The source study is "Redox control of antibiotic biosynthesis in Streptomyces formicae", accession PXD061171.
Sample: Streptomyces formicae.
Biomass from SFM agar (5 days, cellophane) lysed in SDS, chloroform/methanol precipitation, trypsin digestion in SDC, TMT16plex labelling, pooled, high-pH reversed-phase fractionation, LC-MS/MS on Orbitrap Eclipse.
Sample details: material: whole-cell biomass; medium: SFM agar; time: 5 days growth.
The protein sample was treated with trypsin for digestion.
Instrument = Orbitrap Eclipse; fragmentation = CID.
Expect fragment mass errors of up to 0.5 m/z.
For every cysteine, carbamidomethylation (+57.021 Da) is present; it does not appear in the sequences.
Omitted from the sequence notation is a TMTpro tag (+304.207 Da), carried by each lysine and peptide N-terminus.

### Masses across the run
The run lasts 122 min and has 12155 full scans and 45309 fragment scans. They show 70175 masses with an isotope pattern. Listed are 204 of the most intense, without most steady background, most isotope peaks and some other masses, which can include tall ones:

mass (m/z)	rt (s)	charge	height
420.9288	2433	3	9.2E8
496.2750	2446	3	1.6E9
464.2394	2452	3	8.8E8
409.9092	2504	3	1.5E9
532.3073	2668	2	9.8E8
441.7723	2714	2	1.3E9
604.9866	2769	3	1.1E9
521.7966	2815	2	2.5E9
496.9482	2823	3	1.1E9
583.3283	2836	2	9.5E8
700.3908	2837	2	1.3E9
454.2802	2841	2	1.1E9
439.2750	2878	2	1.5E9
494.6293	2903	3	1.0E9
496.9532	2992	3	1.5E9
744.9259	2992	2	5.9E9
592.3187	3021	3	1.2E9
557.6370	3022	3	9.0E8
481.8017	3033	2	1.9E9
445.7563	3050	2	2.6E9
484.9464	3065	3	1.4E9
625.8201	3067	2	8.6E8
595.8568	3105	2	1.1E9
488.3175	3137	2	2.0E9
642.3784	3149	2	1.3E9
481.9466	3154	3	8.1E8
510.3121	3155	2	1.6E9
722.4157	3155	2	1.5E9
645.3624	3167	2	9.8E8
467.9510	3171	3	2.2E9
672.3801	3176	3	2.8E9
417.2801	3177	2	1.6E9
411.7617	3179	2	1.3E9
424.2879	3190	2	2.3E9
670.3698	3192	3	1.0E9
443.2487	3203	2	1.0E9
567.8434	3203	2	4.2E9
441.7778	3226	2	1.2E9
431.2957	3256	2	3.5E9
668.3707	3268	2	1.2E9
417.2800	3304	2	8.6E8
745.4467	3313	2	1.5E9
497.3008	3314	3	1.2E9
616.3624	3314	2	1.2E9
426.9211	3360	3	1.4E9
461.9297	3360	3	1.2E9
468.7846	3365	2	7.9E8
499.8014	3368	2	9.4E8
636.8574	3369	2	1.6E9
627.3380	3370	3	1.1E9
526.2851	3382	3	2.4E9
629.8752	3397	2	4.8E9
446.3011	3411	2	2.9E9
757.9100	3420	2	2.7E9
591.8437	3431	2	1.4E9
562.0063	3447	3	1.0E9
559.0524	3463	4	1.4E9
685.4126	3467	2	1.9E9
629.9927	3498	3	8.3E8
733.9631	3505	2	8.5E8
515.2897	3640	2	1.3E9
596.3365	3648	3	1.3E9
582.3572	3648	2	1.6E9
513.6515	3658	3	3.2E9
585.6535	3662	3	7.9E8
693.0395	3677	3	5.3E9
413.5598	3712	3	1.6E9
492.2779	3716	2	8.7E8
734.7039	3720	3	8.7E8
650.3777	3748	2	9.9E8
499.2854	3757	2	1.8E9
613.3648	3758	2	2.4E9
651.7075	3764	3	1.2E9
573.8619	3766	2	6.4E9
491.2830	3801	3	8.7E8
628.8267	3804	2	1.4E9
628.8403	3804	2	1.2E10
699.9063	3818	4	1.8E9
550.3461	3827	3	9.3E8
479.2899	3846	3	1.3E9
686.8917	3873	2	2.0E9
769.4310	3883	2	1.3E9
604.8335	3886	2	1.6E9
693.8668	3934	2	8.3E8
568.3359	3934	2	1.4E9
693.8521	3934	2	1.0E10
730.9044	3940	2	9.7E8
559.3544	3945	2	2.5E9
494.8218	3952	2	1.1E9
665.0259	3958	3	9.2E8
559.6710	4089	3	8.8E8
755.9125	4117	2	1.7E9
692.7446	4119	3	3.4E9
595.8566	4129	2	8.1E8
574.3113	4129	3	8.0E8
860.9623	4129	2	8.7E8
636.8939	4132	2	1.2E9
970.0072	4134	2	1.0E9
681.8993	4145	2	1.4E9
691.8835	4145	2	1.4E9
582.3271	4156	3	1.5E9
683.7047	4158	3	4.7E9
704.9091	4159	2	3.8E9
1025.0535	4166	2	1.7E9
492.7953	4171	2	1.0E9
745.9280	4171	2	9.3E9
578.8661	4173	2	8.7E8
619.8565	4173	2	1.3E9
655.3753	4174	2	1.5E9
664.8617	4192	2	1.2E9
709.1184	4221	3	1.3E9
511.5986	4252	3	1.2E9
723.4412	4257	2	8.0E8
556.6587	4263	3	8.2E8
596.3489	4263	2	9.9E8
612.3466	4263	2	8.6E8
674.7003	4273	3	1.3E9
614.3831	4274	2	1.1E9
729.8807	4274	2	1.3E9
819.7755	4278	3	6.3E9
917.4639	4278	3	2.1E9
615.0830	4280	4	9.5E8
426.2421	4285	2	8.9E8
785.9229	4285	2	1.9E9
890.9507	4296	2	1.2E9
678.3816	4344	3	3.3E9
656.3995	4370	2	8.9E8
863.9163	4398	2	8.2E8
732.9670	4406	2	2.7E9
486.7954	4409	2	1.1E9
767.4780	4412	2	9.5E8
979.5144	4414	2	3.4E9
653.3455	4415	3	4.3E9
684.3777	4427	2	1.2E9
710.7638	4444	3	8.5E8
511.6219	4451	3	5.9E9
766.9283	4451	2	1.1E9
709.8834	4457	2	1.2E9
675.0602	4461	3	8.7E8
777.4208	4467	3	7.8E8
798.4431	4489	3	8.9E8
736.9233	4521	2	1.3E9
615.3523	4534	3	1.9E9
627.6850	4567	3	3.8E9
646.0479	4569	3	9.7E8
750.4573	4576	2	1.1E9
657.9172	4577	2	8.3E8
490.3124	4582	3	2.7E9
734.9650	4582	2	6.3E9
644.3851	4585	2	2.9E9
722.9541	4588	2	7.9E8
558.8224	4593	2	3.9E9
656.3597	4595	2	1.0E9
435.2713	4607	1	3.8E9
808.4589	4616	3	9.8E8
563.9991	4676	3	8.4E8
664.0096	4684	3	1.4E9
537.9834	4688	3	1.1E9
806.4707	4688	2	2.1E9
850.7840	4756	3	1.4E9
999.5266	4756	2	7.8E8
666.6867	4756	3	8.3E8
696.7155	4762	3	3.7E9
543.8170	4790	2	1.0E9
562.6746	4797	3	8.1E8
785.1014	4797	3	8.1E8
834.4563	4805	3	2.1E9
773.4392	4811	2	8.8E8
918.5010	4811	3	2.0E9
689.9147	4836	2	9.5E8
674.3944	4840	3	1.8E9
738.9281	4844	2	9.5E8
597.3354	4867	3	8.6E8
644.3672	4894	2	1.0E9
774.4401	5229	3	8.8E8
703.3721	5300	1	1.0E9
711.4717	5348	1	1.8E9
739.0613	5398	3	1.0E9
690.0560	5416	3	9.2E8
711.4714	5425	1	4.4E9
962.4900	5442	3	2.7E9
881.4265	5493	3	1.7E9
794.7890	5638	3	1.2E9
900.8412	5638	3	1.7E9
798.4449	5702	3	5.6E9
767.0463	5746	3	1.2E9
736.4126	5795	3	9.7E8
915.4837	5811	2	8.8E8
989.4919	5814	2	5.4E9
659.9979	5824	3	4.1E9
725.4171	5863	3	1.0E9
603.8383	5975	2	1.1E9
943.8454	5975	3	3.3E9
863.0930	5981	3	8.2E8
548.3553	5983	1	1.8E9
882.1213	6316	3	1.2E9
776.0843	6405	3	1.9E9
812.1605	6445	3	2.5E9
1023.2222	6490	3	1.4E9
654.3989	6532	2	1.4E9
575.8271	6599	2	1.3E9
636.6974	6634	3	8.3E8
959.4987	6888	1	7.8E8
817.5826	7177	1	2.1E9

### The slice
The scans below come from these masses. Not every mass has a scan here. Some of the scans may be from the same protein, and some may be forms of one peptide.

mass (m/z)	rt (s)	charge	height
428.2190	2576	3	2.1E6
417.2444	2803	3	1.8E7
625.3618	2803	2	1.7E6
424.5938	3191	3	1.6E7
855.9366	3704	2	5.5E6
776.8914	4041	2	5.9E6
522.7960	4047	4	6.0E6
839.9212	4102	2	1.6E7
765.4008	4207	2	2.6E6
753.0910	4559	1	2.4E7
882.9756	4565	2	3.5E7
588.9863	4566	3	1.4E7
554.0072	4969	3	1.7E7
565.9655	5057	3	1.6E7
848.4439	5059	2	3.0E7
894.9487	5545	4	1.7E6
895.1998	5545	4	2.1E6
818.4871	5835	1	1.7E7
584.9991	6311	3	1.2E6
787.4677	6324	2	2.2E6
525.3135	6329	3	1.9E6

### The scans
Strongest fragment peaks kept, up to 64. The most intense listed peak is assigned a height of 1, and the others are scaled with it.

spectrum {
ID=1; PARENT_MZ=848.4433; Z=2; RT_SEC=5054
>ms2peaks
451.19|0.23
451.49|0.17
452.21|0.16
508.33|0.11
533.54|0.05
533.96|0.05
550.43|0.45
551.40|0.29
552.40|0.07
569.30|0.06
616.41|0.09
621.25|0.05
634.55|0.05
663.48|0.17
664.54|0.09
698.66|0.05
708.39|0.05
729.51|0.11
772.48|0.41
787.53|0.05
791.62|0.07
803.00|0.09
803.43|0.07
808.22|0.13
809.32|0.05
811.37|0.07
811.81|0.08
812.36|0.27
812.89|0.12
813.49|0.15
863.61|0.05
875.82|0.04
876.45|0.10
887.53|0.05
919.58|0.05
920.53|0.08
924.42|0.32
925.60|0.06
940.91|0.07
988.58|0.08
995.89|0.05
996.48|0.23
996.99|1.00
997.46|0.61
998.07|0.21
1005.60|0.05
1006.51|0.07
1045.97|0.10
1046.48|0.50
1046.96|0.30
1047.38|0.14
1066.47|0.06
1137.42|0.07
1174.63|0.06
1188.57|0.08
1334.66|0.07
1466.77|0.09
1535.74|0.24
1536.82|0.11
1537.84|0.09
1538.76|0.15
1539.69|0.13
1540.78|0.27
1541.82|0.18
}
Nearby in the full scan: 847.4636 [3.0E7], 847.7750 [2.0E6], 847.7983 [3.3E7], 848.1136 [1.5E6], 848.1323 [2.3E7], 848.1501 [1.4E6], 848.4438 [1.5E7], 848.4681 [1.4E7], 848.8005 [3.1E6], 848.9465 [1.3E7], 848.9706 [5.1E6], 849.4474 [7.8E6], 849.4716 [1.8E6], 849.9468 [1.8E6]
Ion assignments:
mz,ion
772.48,y8
887.53,y9 +D
988.58,y10 +T
1174.63,y11 +W
1334.66,y12 +C
708.39,b3 +GCW
924.42,b5 +TD
1066.47,b7 +AA
1137.42,b8 +A
925.60,b5 iso1
Possible identities:
1) GCWTDAAALLASR [fairly confident]

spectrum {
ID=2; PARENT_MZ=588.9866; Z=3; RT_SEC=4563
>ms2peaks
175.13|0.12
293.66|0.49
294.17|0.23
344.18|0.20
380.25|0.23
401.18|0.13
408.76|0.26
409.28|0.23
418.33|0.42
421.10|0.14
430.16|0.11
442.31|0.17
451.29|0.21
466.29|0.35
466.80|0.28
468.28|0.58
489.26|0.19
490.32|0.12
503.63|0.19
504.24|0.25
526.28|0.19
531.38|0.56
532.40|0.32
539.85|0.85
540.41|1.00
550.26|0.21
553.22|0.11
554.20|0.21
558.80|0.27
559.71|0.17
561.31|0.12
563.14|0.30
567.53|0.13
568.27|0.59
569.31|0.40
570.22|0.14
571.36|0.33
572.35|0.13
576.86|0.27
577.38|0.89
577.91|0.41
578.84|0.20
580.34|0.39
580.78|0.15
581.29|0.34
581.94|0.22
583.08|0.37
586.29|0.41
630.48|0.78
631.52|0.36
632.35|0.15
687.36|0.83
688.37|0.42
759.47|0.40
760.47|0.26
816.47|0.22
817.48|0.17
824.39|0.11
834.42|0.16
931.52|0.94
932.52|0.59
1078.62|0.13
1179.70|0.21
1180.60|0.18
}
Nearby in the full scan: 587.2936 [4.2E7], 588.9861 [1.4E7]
Ion assignments:
mz,ion
175.13,y1 +R
489.26,y5
586.29,y6 +P
293.66,y6^2+
687.36,y7 +T
834.42,y8 +F
503.63,y10^2+ +GD
568.27,y11^2+ +E
531.38,b2 +LI
630.48,b3 +V
759.47,b4 +E
816.47,b5 +G
931.52,b6 +D
1078.62,b7 +F
539.85,b7^2+
1179.70,b8 +T
401.18,y4-NH3
344.18,y7^2+ or y3-NH3
408.76,y8-H2O^2+ or b5^2+
418.33,b1 or y4
583.08,p-H2O^3+
631.52,b3 iso1
688.37,y7 iso1
932.52,b6 iso1
1180.60,b8 iso1
Possible identities:
1) LIVEGDFTPAGGER [confident]

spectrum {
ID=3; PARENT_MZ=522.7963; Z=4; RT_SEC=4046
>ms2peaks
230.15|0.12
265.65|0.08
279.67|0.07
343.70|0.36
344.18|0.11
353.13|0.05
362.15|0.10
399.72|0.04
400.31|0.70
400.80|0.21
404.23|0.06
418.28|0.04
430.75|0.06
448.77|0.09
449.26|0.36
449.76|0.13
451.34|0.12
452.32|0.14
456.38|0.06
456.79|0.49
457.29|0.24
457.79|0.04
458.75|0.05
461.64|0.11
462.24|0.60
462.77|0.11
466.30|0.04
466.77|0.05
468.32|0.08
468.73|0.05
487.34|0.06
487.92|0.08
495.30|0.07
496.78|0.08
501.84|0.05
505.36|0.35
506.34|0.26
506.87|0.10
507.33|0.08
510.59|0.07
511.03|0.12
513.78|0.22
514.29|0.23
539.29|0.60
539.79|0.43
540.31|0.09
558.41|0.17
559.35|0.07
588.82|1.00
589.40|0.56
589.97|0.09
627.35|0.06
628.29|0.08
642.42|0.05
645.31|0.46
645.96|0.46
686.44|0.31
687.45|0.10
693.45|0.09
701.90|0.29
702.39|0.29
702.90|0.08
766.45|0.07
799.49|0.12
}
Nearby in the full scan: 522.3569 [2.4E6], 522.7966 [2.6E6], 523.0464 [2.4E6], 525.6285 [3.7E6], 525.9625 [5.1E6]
Ion assignments:
mz,ion
539.29,y10^2+
588.82,y11^2+ +V
645.31,y12^2+ +L
701.90,y13^2+ +L
362.15,b1 +G
558.41,b3 +PV
686.44,b4 +Q
799.49,b5 +L
511.03,y9^2+ or y14^3+
559.35,b3 iso1
687.45,b4 iso1
Possible identities:
1) GPVQLLVGDNAHHSLAR [fairly confident]

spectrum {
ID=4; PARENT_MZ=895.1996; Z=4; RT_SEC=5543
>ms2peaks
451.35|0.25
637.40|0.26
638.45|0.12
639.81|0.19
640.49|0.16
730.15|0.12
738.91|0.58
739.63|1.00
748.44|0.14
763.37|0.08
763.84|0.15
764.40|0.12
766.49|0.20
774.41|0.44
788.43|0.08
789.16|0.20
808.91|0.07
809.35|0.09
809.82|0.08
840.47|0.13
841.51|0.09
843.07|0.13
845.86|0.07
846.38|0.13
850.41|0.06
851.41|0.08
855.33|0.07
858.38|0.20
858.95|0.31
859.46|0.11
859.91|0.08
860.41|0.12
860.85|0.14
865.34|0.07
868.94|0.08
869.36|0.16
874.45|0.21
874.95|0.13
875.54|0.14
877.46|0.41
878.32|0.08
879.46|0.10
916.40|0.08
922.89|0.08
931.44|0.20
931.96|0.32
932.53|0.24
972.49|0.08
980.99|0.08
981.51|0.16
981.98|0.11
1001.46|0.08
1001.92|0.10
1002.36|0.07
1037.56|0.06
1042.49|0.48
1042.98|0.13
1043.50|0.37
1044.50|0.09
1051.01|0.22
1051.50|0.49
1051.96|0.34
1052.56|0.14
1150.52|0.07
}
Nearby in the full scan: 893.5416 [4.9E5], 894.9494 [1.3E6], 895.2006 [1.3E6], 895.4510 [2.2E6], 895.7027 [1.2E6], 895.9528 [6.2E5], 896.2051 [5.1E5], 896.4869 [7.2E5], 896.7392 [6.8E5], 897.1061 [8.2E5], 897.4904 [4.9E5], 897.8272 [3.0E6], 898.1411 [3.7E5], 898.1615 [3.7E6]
Ion assignments:
mz,ion
451.35,y1 +K
637.40,y2 +W
766.49,y3 +E
879.46,y4 +I
1037.56,y6 +GT
639.81,y9^2+ +PGS
738.91,y11^2+ +PT
788.43,y12^2+ +V
845.86,y13^2+ +D
874.45,y14^2+ +G
931.96,y16^2+ +GG
981.51,y17^2+ +V
858.38,b5
972.49,b6 +N
858.95,b13^2+
916.40,b15^2+ +GG
1001.92,b17^2+ +GD
1051.50,b18^2+ +V
1150.52,b20^2+ +PT
748.44,y3-H2O
840.47,b5-H2O
1042.49,b18-H2O^2+
638.45,y2 iso1
Possible identities:
1) FN(deam)GSFNAPMSCVVGGGDVPTPGSGTIEWK [leaning]
2) FNGSFNAPMSCVVGGGDVPTPGSGTIEWK with an M+1 precursor [doubtful]
A deamidated peptide is hard to tell from a heavier isotope of the unmodified one.

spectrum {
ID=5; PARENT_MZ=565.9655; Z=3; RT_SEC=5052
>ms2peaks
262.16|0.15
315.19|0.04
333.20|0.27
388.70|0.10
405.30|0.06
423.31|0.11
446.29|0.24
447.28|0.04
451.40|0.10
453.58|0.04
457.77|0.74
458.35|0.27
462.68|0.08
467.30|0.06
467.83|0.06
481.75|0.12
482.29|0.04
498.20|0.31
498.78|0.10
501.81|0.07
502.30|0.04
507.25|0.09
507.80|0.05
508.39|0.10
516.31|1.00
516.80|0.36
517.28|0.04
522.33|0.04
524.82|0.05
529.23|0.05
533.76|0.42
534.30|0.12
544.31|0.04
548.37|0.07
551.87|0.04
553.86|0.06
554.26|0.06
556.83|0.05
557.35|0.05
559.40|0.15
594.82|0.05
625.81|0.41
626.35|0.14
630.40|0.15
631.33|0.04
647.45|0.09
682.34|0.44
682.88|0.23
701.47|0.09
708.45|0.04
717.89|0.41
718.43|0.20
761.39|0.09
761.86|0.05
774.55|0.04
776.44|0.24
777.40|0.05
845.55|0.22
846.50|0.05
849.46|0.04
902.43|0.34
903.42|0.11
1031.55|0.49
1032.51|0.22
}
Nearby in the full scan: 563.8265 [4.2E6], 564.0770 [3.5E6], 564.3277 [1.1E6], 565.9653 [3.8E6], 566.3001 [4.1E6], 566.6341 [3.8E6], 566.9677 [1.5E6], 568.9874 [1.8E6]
Ion assignments:
mz,ion
262.16,y2 +SR
333.20,y3 +A
446.29,y4 +L
559.40,y5 +L
630.40,y6 +A
701.47,y7 +A
522.33,b2 +GC
708.45,b3 +W
498.20,b6^2+ +TDA
533.76,b7^2+ +A
625.81,b9^2+ +AL
682.34,b10^2+ +L
717.89,b11^2+ +A
761.39,b12^2+ +S
315.19,y3-H2O
524.82,b7-H2O^2+
447.28,y4 iso1
631.33,y6 iso1
Possible identities:
1) GCWTDAAALLASR [fairly confident]

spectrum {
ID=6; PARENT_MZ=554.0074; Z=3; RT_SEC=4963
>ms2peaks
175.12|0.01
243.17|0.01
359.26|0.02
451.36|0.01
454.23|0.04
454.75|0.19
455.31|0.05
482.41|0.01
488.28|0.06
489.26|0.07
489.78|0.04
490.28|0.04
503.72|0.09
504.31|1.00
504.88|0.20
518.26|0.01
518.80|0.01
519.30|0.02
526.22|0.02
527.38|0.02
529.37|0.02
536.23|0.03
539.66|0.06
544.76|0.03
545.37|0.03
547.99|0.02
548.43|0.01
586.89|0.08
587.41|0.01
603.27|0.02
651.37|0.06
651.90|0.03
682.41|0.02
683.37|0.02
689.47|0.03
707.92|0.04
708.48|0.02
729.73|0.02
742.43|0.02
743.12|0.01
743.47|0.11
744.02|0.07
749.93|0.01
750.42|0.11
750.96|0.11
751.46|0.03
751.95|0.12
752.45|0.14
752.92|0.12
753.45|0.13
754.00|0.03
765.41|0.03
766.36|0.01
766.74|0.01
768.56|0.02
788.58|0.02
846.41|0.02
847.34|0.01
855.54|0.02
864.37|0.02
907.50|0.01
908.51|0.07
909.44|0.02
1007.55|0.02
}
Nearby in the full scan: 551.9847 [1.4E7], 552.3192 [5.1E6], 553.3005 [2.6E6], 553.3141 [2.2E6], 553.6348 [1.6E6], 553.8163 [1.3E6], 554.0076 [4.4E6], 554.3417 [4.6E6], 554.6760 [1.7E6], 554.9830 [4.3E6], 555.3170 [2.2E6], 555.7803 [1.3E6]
Ion assignments:
mz,ion
359.26,y3 +LAR
488.28,y4 +E
603.27,y5 +D
519.30,b2 +LT
689.47,b4 +LG
788.58,b5 +V
586.89,b8^2+ +IRD
651.37,b9^2+ +E
707.92,b10^2+ +L
743.47,b11^2+ +A
742.43,y6-NH3
Possible identities:
1) LTLGVIRDELAR [fairly confident]

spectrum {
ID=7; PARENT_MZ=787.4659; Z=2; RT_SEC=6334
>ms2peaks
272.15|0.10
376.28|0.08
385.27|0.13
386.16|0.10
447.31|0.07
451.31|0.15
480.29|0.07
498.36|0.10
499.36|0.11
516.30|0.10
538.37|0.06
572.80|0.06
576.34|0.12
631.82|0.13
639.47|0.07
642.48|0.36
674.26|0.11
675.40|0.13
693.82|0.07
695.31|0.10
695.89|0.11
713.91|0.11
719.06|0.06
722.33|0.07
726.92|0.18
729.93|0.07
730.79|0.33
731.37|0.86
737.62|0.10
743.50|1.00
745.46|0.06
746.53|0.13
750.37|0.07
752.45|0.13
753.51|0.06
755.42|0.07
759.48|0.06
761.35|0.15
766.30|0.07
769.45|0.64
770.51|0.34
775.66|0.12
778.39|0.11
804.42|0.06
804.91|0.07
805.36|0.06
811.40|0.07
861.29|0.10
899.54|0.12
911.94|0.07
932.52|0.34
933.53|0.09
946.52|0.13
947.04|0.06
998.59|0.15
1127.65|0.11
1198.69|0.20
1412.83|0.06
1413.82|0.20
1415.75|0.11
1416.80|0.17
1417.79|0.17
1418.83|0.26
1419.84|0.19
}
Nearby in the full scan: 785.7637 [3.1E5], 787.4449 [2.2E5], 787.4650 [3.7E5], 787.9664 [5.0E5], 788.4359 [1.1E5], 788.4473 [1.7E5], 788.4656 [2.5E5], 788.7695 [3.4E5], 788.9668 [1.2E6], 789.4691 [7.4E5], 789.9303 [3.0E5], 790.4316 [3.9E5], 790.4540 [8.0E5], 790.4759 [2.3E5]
Ion assignments:
mz,ion
642.48,y6
899.54,y9 +AAD
998.59,y10 +V
1127.65,y11 +E
1198.69,y12 +A
376.28,b1 +A
447.31,b2 +A
576.34,b3 +E
675.40,b4 +V
746.53,b5 +A
932.52,b7 +AD
811.40,y8-NH3
778.39,p-H2O^2+
933.53,b7 iso1
Possible identities:
1) AAEVAADVLAALR [confident]

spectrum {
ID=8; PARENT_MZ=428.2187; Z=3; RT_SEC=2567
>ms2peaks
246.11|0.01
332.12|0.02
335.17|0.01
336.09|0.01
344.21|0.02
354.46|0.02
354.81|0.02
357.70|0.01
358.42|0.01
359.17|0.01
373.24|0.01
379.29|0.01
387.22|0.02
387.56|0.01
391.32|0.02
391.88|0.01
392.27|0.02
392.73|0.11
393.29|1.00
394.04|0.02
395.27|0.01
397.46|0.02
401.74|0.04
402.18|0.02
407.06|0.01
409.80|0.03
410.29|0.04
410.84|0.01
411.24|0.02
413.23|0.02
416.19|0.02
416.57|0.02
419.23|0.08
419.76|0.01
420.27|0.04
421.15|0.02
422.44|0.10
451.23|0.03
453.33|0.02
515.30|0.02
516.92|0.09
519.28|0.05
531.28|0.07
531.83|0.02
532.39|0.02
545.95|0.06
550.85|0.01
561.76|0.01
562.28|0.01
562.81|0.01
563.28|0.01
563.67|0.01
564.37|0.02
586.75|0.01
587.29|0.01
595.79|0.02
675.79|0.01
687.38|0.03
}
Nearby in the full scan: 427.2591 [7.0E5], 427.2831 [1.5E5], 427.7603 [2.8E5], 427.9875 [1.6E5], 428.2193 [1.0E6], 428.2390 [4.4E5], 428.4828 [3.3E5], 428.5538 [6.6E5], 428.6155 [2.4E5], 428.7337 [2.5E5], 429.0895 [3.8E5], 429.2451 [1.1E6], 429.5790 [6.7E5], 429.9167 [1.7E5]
Ion assignments: no ion series assigned
Possible identities: no confident match

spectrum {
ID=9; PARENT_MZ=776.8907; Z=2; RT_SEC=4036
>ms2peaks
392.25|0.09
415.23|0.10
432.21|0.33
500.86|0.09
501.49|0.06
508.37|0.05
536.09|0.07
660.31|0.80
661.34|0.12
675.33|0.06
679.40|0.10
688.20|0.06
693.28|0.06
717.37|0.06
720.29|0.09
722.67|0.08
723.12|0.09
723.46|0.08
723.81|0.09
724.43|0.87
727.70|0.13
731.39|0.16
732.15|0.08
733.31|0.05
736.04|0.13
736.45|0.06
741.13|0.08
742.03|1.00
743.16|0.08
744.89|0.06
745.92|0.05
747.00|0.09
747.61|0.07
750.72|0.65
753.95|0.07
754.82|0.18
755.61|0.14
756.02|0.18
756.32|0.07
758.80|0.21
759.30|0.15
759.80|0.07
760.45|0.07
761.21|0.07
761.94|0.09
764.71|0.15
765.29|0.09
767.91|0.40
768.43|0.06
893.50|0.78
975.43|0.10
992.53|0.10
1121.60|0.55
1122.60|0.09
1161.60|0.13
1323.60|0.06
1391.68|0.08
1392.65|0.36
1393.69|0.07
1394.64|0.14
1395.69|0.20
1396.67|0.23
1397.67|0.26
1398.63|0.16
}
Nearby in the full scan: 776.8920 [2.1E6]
Ion assignments:
mz,ion
432.21,y3 +PCR
660.31,y5 +VE
975.43,y8 +TVD
1161.60,y9 +W
392.25,b1 +S
679.40,b3 +WT
893.50,b5 +VD
992.53,b6 +V
1121.60,b7 +E
415.23,y3-NH3
767.91,p-H2O^2+
1122.60,b7 iso1
Possible identities:
1) SWTVDVEPCR [confident]

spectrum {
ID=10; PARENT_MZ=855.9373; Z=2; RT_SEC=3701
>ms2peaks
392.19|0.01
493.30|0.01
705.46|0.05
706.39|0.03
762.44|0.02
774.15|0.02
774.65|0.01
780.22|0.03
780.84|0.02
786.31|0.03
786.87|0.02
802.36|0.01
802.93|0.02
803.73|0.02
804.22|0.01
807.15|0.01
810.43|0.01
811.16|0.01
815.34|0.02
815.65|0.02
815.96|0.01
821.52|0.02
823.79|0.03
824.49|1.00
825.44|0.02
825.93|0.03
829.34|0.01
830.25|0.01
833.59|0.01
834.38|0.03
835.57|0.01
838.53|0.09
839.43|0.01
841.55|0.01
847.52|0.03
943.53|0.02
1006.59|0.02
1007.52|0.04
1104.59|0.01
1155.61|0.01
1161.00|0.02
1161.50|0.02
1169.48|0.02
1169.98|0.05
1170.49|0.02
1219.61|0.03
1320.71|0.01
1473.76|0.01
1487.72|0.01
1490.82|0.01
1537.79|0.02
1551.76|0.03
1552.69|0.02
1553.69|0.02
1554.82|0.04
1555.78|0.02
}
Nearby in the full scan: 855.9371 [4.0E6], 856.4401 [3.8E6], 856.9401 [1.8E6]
Ion assignments:
mz,ion
1006.59,y9
705.46,b4
Possible identities:
1) STPDLTALGM(ox)NDR [fairly confident]

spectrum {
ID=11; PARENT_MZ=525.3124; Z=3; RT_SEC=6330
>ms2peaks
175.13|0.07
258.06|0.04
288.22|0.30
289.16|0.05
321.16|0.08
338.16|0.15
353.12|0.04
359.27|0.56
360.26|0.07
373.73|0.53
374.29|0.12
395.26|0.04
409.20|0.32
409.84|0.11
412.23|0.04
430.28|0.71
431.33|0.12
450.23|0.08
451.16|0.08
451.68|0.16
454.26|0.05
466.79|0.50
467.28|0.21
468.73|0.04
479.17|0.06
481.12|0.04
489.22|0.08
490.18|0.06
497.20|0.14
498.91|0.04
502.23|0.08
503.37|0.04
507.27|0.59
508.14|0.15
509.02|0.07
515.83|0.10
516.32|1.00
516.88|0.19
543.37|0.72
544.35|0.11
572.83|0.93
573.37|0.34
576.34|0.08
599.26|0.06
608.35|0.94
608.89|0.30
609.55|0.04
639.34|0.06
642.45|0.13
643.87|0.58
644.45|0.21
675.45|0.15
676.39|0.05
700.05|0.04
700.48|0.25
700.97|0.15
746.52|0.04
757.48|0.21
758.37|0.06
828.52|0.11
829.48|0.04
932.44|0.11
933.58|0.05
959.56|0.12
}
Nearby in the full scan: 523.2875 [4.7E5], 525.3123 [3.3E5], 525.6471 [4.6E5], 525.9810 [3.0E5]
The same neutral mass as scan 7, at another charge and at about the same time. The peaks in common include scan 7's b3, b4, b5, b7 and y6.
Ion assignments:
mz,ion
175.13,y1 +R
288.22,y2 +L
359.27,y3 +A
430.28,y4 +A
543.37,y5 +L
642.45,y6 +V
757.48,y7 +D
828.52,y8 +A
450.23,y9^2+ +A
576.34,b3 +AAE
675.45,b4 +V
746.52,b5 +A
373.73,b5^2+
409.20,b6^2+ +A
932.44,b7 +D
466.79,b7^2+
516.32,b8^2+ +V
572.83,b9^2+ +L
608.35,b10^2+ +A
643.87,b11^2+ +A
700.48,b12^2+ +L
412.23,y4-H2O
507.27,b8-H2O^2+
360.26,y3 iso1
431.33,y4 iso1
544.35,y5 iso1
676.39,b4 iso1
758.37,y7 iso1
829.48,y8 iso1
933.58,b7 iso1
Possible identities:
1) AAEVAADVLAALR [confident]

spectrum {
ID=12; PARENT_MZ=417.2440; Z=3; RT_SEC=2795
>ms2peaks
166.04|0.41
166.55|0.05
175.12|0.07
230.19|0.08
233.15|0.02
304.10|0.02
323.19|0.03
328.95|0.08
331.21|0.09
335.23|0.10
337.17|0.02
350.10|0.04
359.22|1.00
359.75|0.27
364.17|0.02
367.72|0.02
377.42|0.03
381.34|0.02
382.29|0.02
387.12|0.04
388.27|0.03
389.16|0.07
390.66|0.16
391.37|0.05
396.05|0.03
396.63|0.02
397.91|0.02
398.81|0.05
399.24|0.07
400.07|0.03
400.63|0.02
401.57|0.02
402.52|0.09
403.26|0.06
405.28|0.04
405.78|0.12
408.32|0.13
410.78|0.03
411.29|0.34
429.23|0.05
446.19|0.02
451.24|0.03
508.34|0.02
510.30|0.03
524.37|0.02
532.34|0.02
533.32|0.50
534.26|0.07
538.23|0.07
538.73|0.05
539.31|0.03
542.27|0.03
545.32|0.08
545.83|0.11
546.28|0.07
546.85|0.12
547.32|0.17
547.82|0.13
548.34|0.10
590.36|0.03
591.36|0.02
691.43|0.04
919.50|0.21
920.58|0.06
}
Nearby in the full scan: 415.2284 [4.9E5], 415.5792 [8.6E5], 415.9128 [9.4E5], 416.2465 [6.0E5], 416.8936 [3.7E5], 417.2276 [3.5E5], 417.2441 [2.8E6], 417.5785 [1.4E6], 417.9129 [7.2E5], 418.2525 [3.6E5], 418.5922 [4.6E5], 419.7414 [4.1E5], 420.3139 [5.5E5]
Ion assignments:
mz,ion
175.12,y1 +R
331.21,y2 +R
166.04,y2^2+
446.19,y3 +D
359.22,y6^2+ +GTI
533.32,b2 +LD
590.36,b3 +G
691.43,b4 +T
402.52,b5^2+ +I
919.50,b6 +D
429.23,y3-NH3
411.29,p-H2O^3+
534.26,b2 iso1
920.58,b6 iso1
Possible identities:
1) LDGTIDRR [fairly confident]

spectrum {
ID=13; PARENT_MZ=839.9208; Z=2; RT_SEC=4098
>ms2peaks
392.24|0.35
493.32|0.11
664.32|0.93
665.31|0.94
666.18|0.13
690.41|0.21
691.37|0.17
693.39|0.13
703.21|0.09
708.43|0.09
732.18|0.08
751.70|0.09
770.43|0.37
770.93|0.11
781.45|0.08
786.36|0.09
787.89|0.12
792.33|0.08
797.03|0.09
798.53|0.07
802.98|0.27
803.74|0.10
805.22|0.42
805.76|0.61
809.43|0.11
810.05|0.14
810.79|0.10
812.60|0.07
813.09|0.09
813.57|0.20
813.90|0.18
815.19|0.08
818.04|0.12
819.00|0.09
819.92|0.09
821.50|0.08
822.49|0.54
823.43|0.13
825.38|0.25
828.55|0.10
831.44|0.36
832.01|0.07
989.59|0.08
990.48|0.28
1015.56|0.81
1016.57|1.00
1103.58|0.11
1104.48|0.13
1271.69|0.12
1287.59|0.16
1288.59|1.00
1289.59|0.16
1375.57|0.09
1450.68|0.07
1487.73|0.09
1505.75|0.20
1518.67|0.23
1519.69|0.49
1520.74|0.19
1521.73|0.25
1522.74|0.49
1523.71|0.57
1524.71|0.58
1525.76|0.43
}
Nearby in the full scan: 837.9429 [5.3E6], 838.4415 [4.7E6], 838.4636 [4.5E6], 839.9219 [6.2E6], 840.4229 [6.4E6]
Ion assignments:
mz,ion
664.32,y5
989.59,y8 +PLD
1103.58,y9 +N
1287.59,y11 +PS
392.24,b1 +S
690.41,b4 +PSN
1015.56,b7 +PLD
1288.59,b9 +SW
1375.57,b10 +S
770.43,b5-NH3
1271.69,b9-NH3
1487.73,b11-NH3
1289.59,b9 iso1
Possible identities:
1) SPSNPLDSWSER [confident]

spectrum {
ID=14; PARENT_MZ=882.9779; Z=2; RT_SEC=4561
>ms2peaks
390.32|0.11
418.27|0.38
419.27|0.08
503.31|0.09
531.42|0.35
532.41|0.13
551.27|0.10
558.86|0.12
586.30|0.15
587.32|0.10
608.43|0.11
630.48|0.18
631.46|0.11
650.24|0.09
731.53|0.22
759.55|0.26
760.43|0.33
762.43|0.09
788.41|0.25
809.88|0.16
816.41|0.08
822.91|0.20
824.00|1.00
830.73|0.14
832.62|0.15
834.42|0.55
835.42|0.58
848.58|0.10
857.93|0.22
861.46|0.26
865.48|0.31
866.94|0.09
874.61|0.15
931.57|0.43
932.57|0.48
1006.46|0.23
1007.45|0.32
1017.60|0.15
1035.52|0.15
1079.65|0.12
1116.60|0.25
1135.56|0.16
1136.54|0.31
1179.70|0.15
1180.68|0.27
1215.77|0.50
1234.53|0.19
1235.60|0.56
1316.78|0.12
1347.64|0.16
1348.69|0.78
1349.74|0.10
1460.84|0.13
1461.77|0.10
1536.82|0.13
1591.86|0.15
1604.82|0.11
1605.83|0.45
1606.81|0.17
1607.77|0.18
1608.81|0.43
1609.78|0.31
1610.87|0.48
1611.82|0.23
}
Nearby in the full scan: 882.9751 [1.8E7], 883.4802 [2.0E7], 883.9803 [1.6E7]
The same neutral mass as scan 2, in a different charge state and at about the same time. Recurring here: that scan's b2, b3, b4, b6, b8, y6 and y8.
Ion assignments:
mz,ion
586.30,y6
834.42,y8 +FT
1006.46,y10 +GD
1135.56,y11 +E
1234.53,y12 +V
1347.64,y13 +I
531.42,b2 +LI
630.48,b3 +V
759.55,b4 +E
931.57,b6 +GD
1179.70,b8 +FT
390.32,a1
503.31,a2
731.53,a4
418.27,y4 or b1
532.41,b2 iso1
Possible identities:
1) LIVEGDFTPAGGER [confident]

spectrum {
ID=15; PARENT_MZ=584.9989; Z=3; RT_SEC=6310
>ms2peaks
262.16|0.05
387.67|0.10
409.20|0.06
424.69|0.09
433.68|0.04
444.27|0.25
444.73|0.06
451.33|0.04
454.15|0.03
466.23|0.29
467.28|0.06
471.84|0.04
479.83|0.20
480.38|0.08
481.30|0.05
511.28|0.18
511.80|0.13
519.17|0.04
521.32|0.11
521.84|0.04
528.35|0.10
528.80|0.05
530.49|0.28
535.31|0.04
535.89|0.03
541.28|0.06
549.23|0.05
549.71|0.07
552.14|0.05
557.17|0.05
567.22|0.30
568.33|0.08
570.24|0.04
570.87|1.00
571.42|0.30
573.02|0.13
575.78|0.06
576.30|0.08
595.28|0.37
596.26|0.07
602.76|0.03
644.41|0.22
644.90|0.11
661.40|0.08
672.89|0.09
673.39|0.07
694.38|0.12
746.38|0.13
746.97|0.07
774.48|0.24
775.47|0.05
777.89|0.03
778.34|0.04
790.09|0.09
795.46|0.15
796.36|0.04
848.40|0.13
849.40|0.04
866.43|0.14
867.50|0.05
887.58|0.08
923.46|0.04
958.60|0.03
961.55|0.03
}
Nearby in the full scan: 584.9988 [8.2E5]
Ion assignments:
mz,ion
262.16,y2 +SR
409.20,y3 +F
466.23,y4 +G
595.28,y5 +E
694.38,y6 +V
795.46,y7 +T
866.43,y8 +A
433.68,y8^2+
661.40,b4
774.48,b5 +L
887.58,b6 +I
958.60,b7 +A
479.83,b7^2+
530.49,b8^2+ +T
644.41,b10^2+ +VE
672.89,b11^2+ +G
746.38,b12^2+ +F
790.09,b13^2+ +S
778.34,y7-NH3
848.40,y8-H2O
424.69,y8-H2O^2+
961.55,y9-H2O
528.35,b3-H2O
521.32,b8-H2O^2+
570.87,b9-H2O^2+
467.28,y4 iso1
596.26,y5 iso1
775.47,b5 iso1
796.36,y7 iso1
867.50,y8 iso1
Possible identities:
1) IGADLIATVEGFSR [confident]

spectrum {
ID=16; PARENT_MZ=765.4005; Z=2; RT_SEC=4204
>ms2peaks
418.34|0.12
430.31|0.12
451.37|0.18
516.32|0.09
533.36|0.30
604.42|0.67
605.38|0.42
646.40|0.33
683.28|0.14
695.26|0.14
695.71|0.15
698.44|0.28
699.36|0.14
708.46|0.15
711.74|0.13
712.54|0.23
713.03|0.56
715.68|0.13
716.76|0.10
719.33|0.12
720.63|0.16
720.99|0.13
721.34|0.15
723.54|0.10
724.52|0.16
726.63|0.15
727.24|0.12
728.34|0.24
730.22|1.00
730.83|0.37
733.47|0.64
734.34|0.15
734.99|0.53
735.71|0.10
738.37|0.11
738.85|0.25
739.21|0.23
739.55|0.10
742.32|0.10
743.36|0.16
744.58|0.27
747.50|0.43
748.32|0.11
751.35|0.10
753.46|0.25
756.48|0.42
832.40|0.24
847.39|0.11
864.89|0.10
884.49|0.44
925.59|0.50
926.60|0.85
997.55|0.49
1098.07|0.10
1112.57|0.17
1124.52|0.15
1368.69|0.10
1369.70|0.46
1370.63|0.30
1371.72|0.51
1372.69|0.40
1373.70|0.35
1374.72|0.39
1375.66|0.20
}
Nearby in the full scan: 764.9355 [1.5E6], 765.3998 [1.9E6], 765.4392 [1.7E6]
Ion assignments:
mz,ion
533.36,y5
646.40,y6 +I
832.40,y8 +GE
1124.52,y10 +YE
698.44,b3 +TYE
884.49,b5 +GE
997.55,b6 +I
418.34,y4-H2O
516.32,y5-NH3
756.48,p-H2O^2+
699.36,b3 iso1
Possible identities:
1) TYEGEIPGFGR [fairly confident]

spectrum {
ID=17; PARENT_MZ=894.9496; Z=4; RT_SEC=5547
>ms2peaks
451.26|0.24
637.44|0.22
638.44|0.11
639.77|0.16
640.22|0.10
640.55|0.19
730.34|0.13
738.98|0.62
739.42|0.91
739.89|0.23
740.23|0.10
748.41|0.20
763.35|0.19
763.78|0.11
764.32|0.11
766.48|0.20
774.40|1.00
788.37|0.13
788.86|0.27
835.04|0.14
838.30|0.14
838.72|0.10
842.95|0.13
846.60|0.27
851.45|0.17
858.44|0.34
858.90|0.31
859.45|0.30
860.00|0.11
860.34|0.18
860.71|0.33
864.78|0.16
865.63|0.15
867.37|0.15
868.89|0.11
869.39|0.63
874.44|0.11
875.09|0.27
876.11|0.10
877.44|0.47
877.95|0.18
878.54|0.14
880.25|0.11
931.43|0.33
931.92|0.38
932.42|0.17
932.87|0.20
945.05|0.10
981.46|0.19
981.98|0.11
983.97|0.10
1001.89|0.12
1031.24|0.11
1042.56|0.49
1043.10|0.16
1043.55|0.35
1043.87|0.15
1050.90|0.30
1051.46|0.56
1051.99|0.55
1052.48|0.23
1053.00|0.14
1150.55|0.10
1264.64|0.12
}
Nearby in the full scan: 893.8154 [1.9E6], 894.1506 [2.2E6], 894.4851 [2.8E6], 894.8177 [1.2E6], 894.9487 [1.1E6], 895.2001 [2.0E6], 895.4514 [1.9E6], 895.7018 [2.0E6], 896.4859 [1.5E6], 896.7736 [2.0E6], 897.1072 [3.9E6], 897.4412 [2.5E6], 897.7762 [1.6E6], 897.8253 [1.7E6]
Ion assignments:
mz,ion
451.26,y1 +K
637.44,y2 +W
766.48,y3 +E
738.98,y11^2+
874.44,y14^2+ +GDV
931.92,y16^2+ +GG
1042.56,b7
1051.46,b18^2+
748.41,y3-H2O
638.44,y2 iso1
Possible identities:
1) FNGSFNAPMSCVVGGGDVPTPGSGTIEWK [fairly confident]

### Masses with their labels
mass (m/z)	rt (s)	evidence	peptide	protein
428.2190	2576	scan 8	not assigned	-
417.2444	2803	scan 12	LDGTIDRR	Integral membrane protein (A0A291Q916)
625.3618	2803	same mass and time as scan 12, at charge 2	LDGTIDRR	Integral membrane protein (A0A291Q916)
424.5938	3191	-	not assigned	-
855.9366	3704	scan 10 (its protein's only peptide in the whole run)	STPDLTALGM(ox)NDR	Peptidase inhibitor family I36 (A0A291QM65) (rests on one peptide)
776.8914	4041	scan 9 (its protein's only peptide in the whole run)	SWTVDVEPCR	Serine/threonine kinase (A0A291QLT1) (rests on one peptide)
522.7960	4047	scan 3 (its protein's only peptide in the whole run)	GPVQLLVGDNAHHSLAR	Siderophore biosynthesis L-2,4-diaminobutyrate decarboxylase (A0A291Q678) (rests on one peptide)
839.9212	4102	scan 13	SPSNPLDSWSER	Integral membrane protein (A0A291Q916)
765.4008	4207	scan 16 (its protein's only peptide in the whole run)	TYEGEIPGFGR	anthranilate synthase (A0A291Q6E5) (rests on one peptide)
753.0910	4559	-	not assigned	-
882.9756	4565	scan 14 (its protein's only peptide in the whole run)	LIVEGDFTPAGGER	Transcriptional regulator AglR, LacI family (A0A291QKV8) (rests on one peptide)
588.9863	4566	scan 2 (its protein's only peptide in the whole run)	LIVEGDFTPAGGER	Transcriptional regulator AglR, LacI family (A0A291QKV8) (rests on one peptide)
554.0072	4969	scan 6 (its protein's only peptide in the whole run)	LTLGVIRDELAR	SGNH hydrolase-type esterase domain-containing protein (A0A291QKB9) (rests on one peptide)
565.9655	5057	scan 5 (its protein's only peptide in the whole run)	GCWTDAAALLASR	Uncharacterized protein (A0A291QI72) (rests on one peptide)
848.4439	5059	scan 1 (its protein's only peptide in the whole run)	GCWTDAAALLASR	Uncharacterized protein (A0A291QI72) (rests on one peptide)
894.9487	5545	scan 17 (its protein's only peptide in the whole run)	FNGSFNAPMSCVVGGGDVPTPGSGTIEWK	Secreted protein (A0A291QL45) (rests on one peptide)
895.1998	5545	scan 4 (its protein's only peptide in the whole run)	FN(deam)GSFNAPMSCVVGGGDVPTPGSGTIEWK (uncertain)	Secreted protein (A0A291QL45) (rests on one peptide)
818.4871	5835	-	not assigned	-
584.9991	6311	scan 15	IGADLIATVEGFSR	3-ketoacyl-CoA thiolase, Acetyl-CoA acetyltransferase (A0A291QKY9)
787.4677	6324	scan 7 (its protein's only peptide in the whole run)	AAEVAADVLAALR	Protein kinase domain-containing protein (A0A291QDU4) (rests on one peptide)
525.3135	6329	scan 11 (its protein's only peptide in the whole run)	AAEVAADVLAALR	Protein kinase domain-containing protein (A0A291QDU4) (rests on one peptide)

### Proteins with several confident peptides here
- Scans 12 and 13: 2 peptides of Integral membrane protein (KY5_3272, A0A291Q916). These scans cover residues 42-49 and 67-78 of its 139 residues.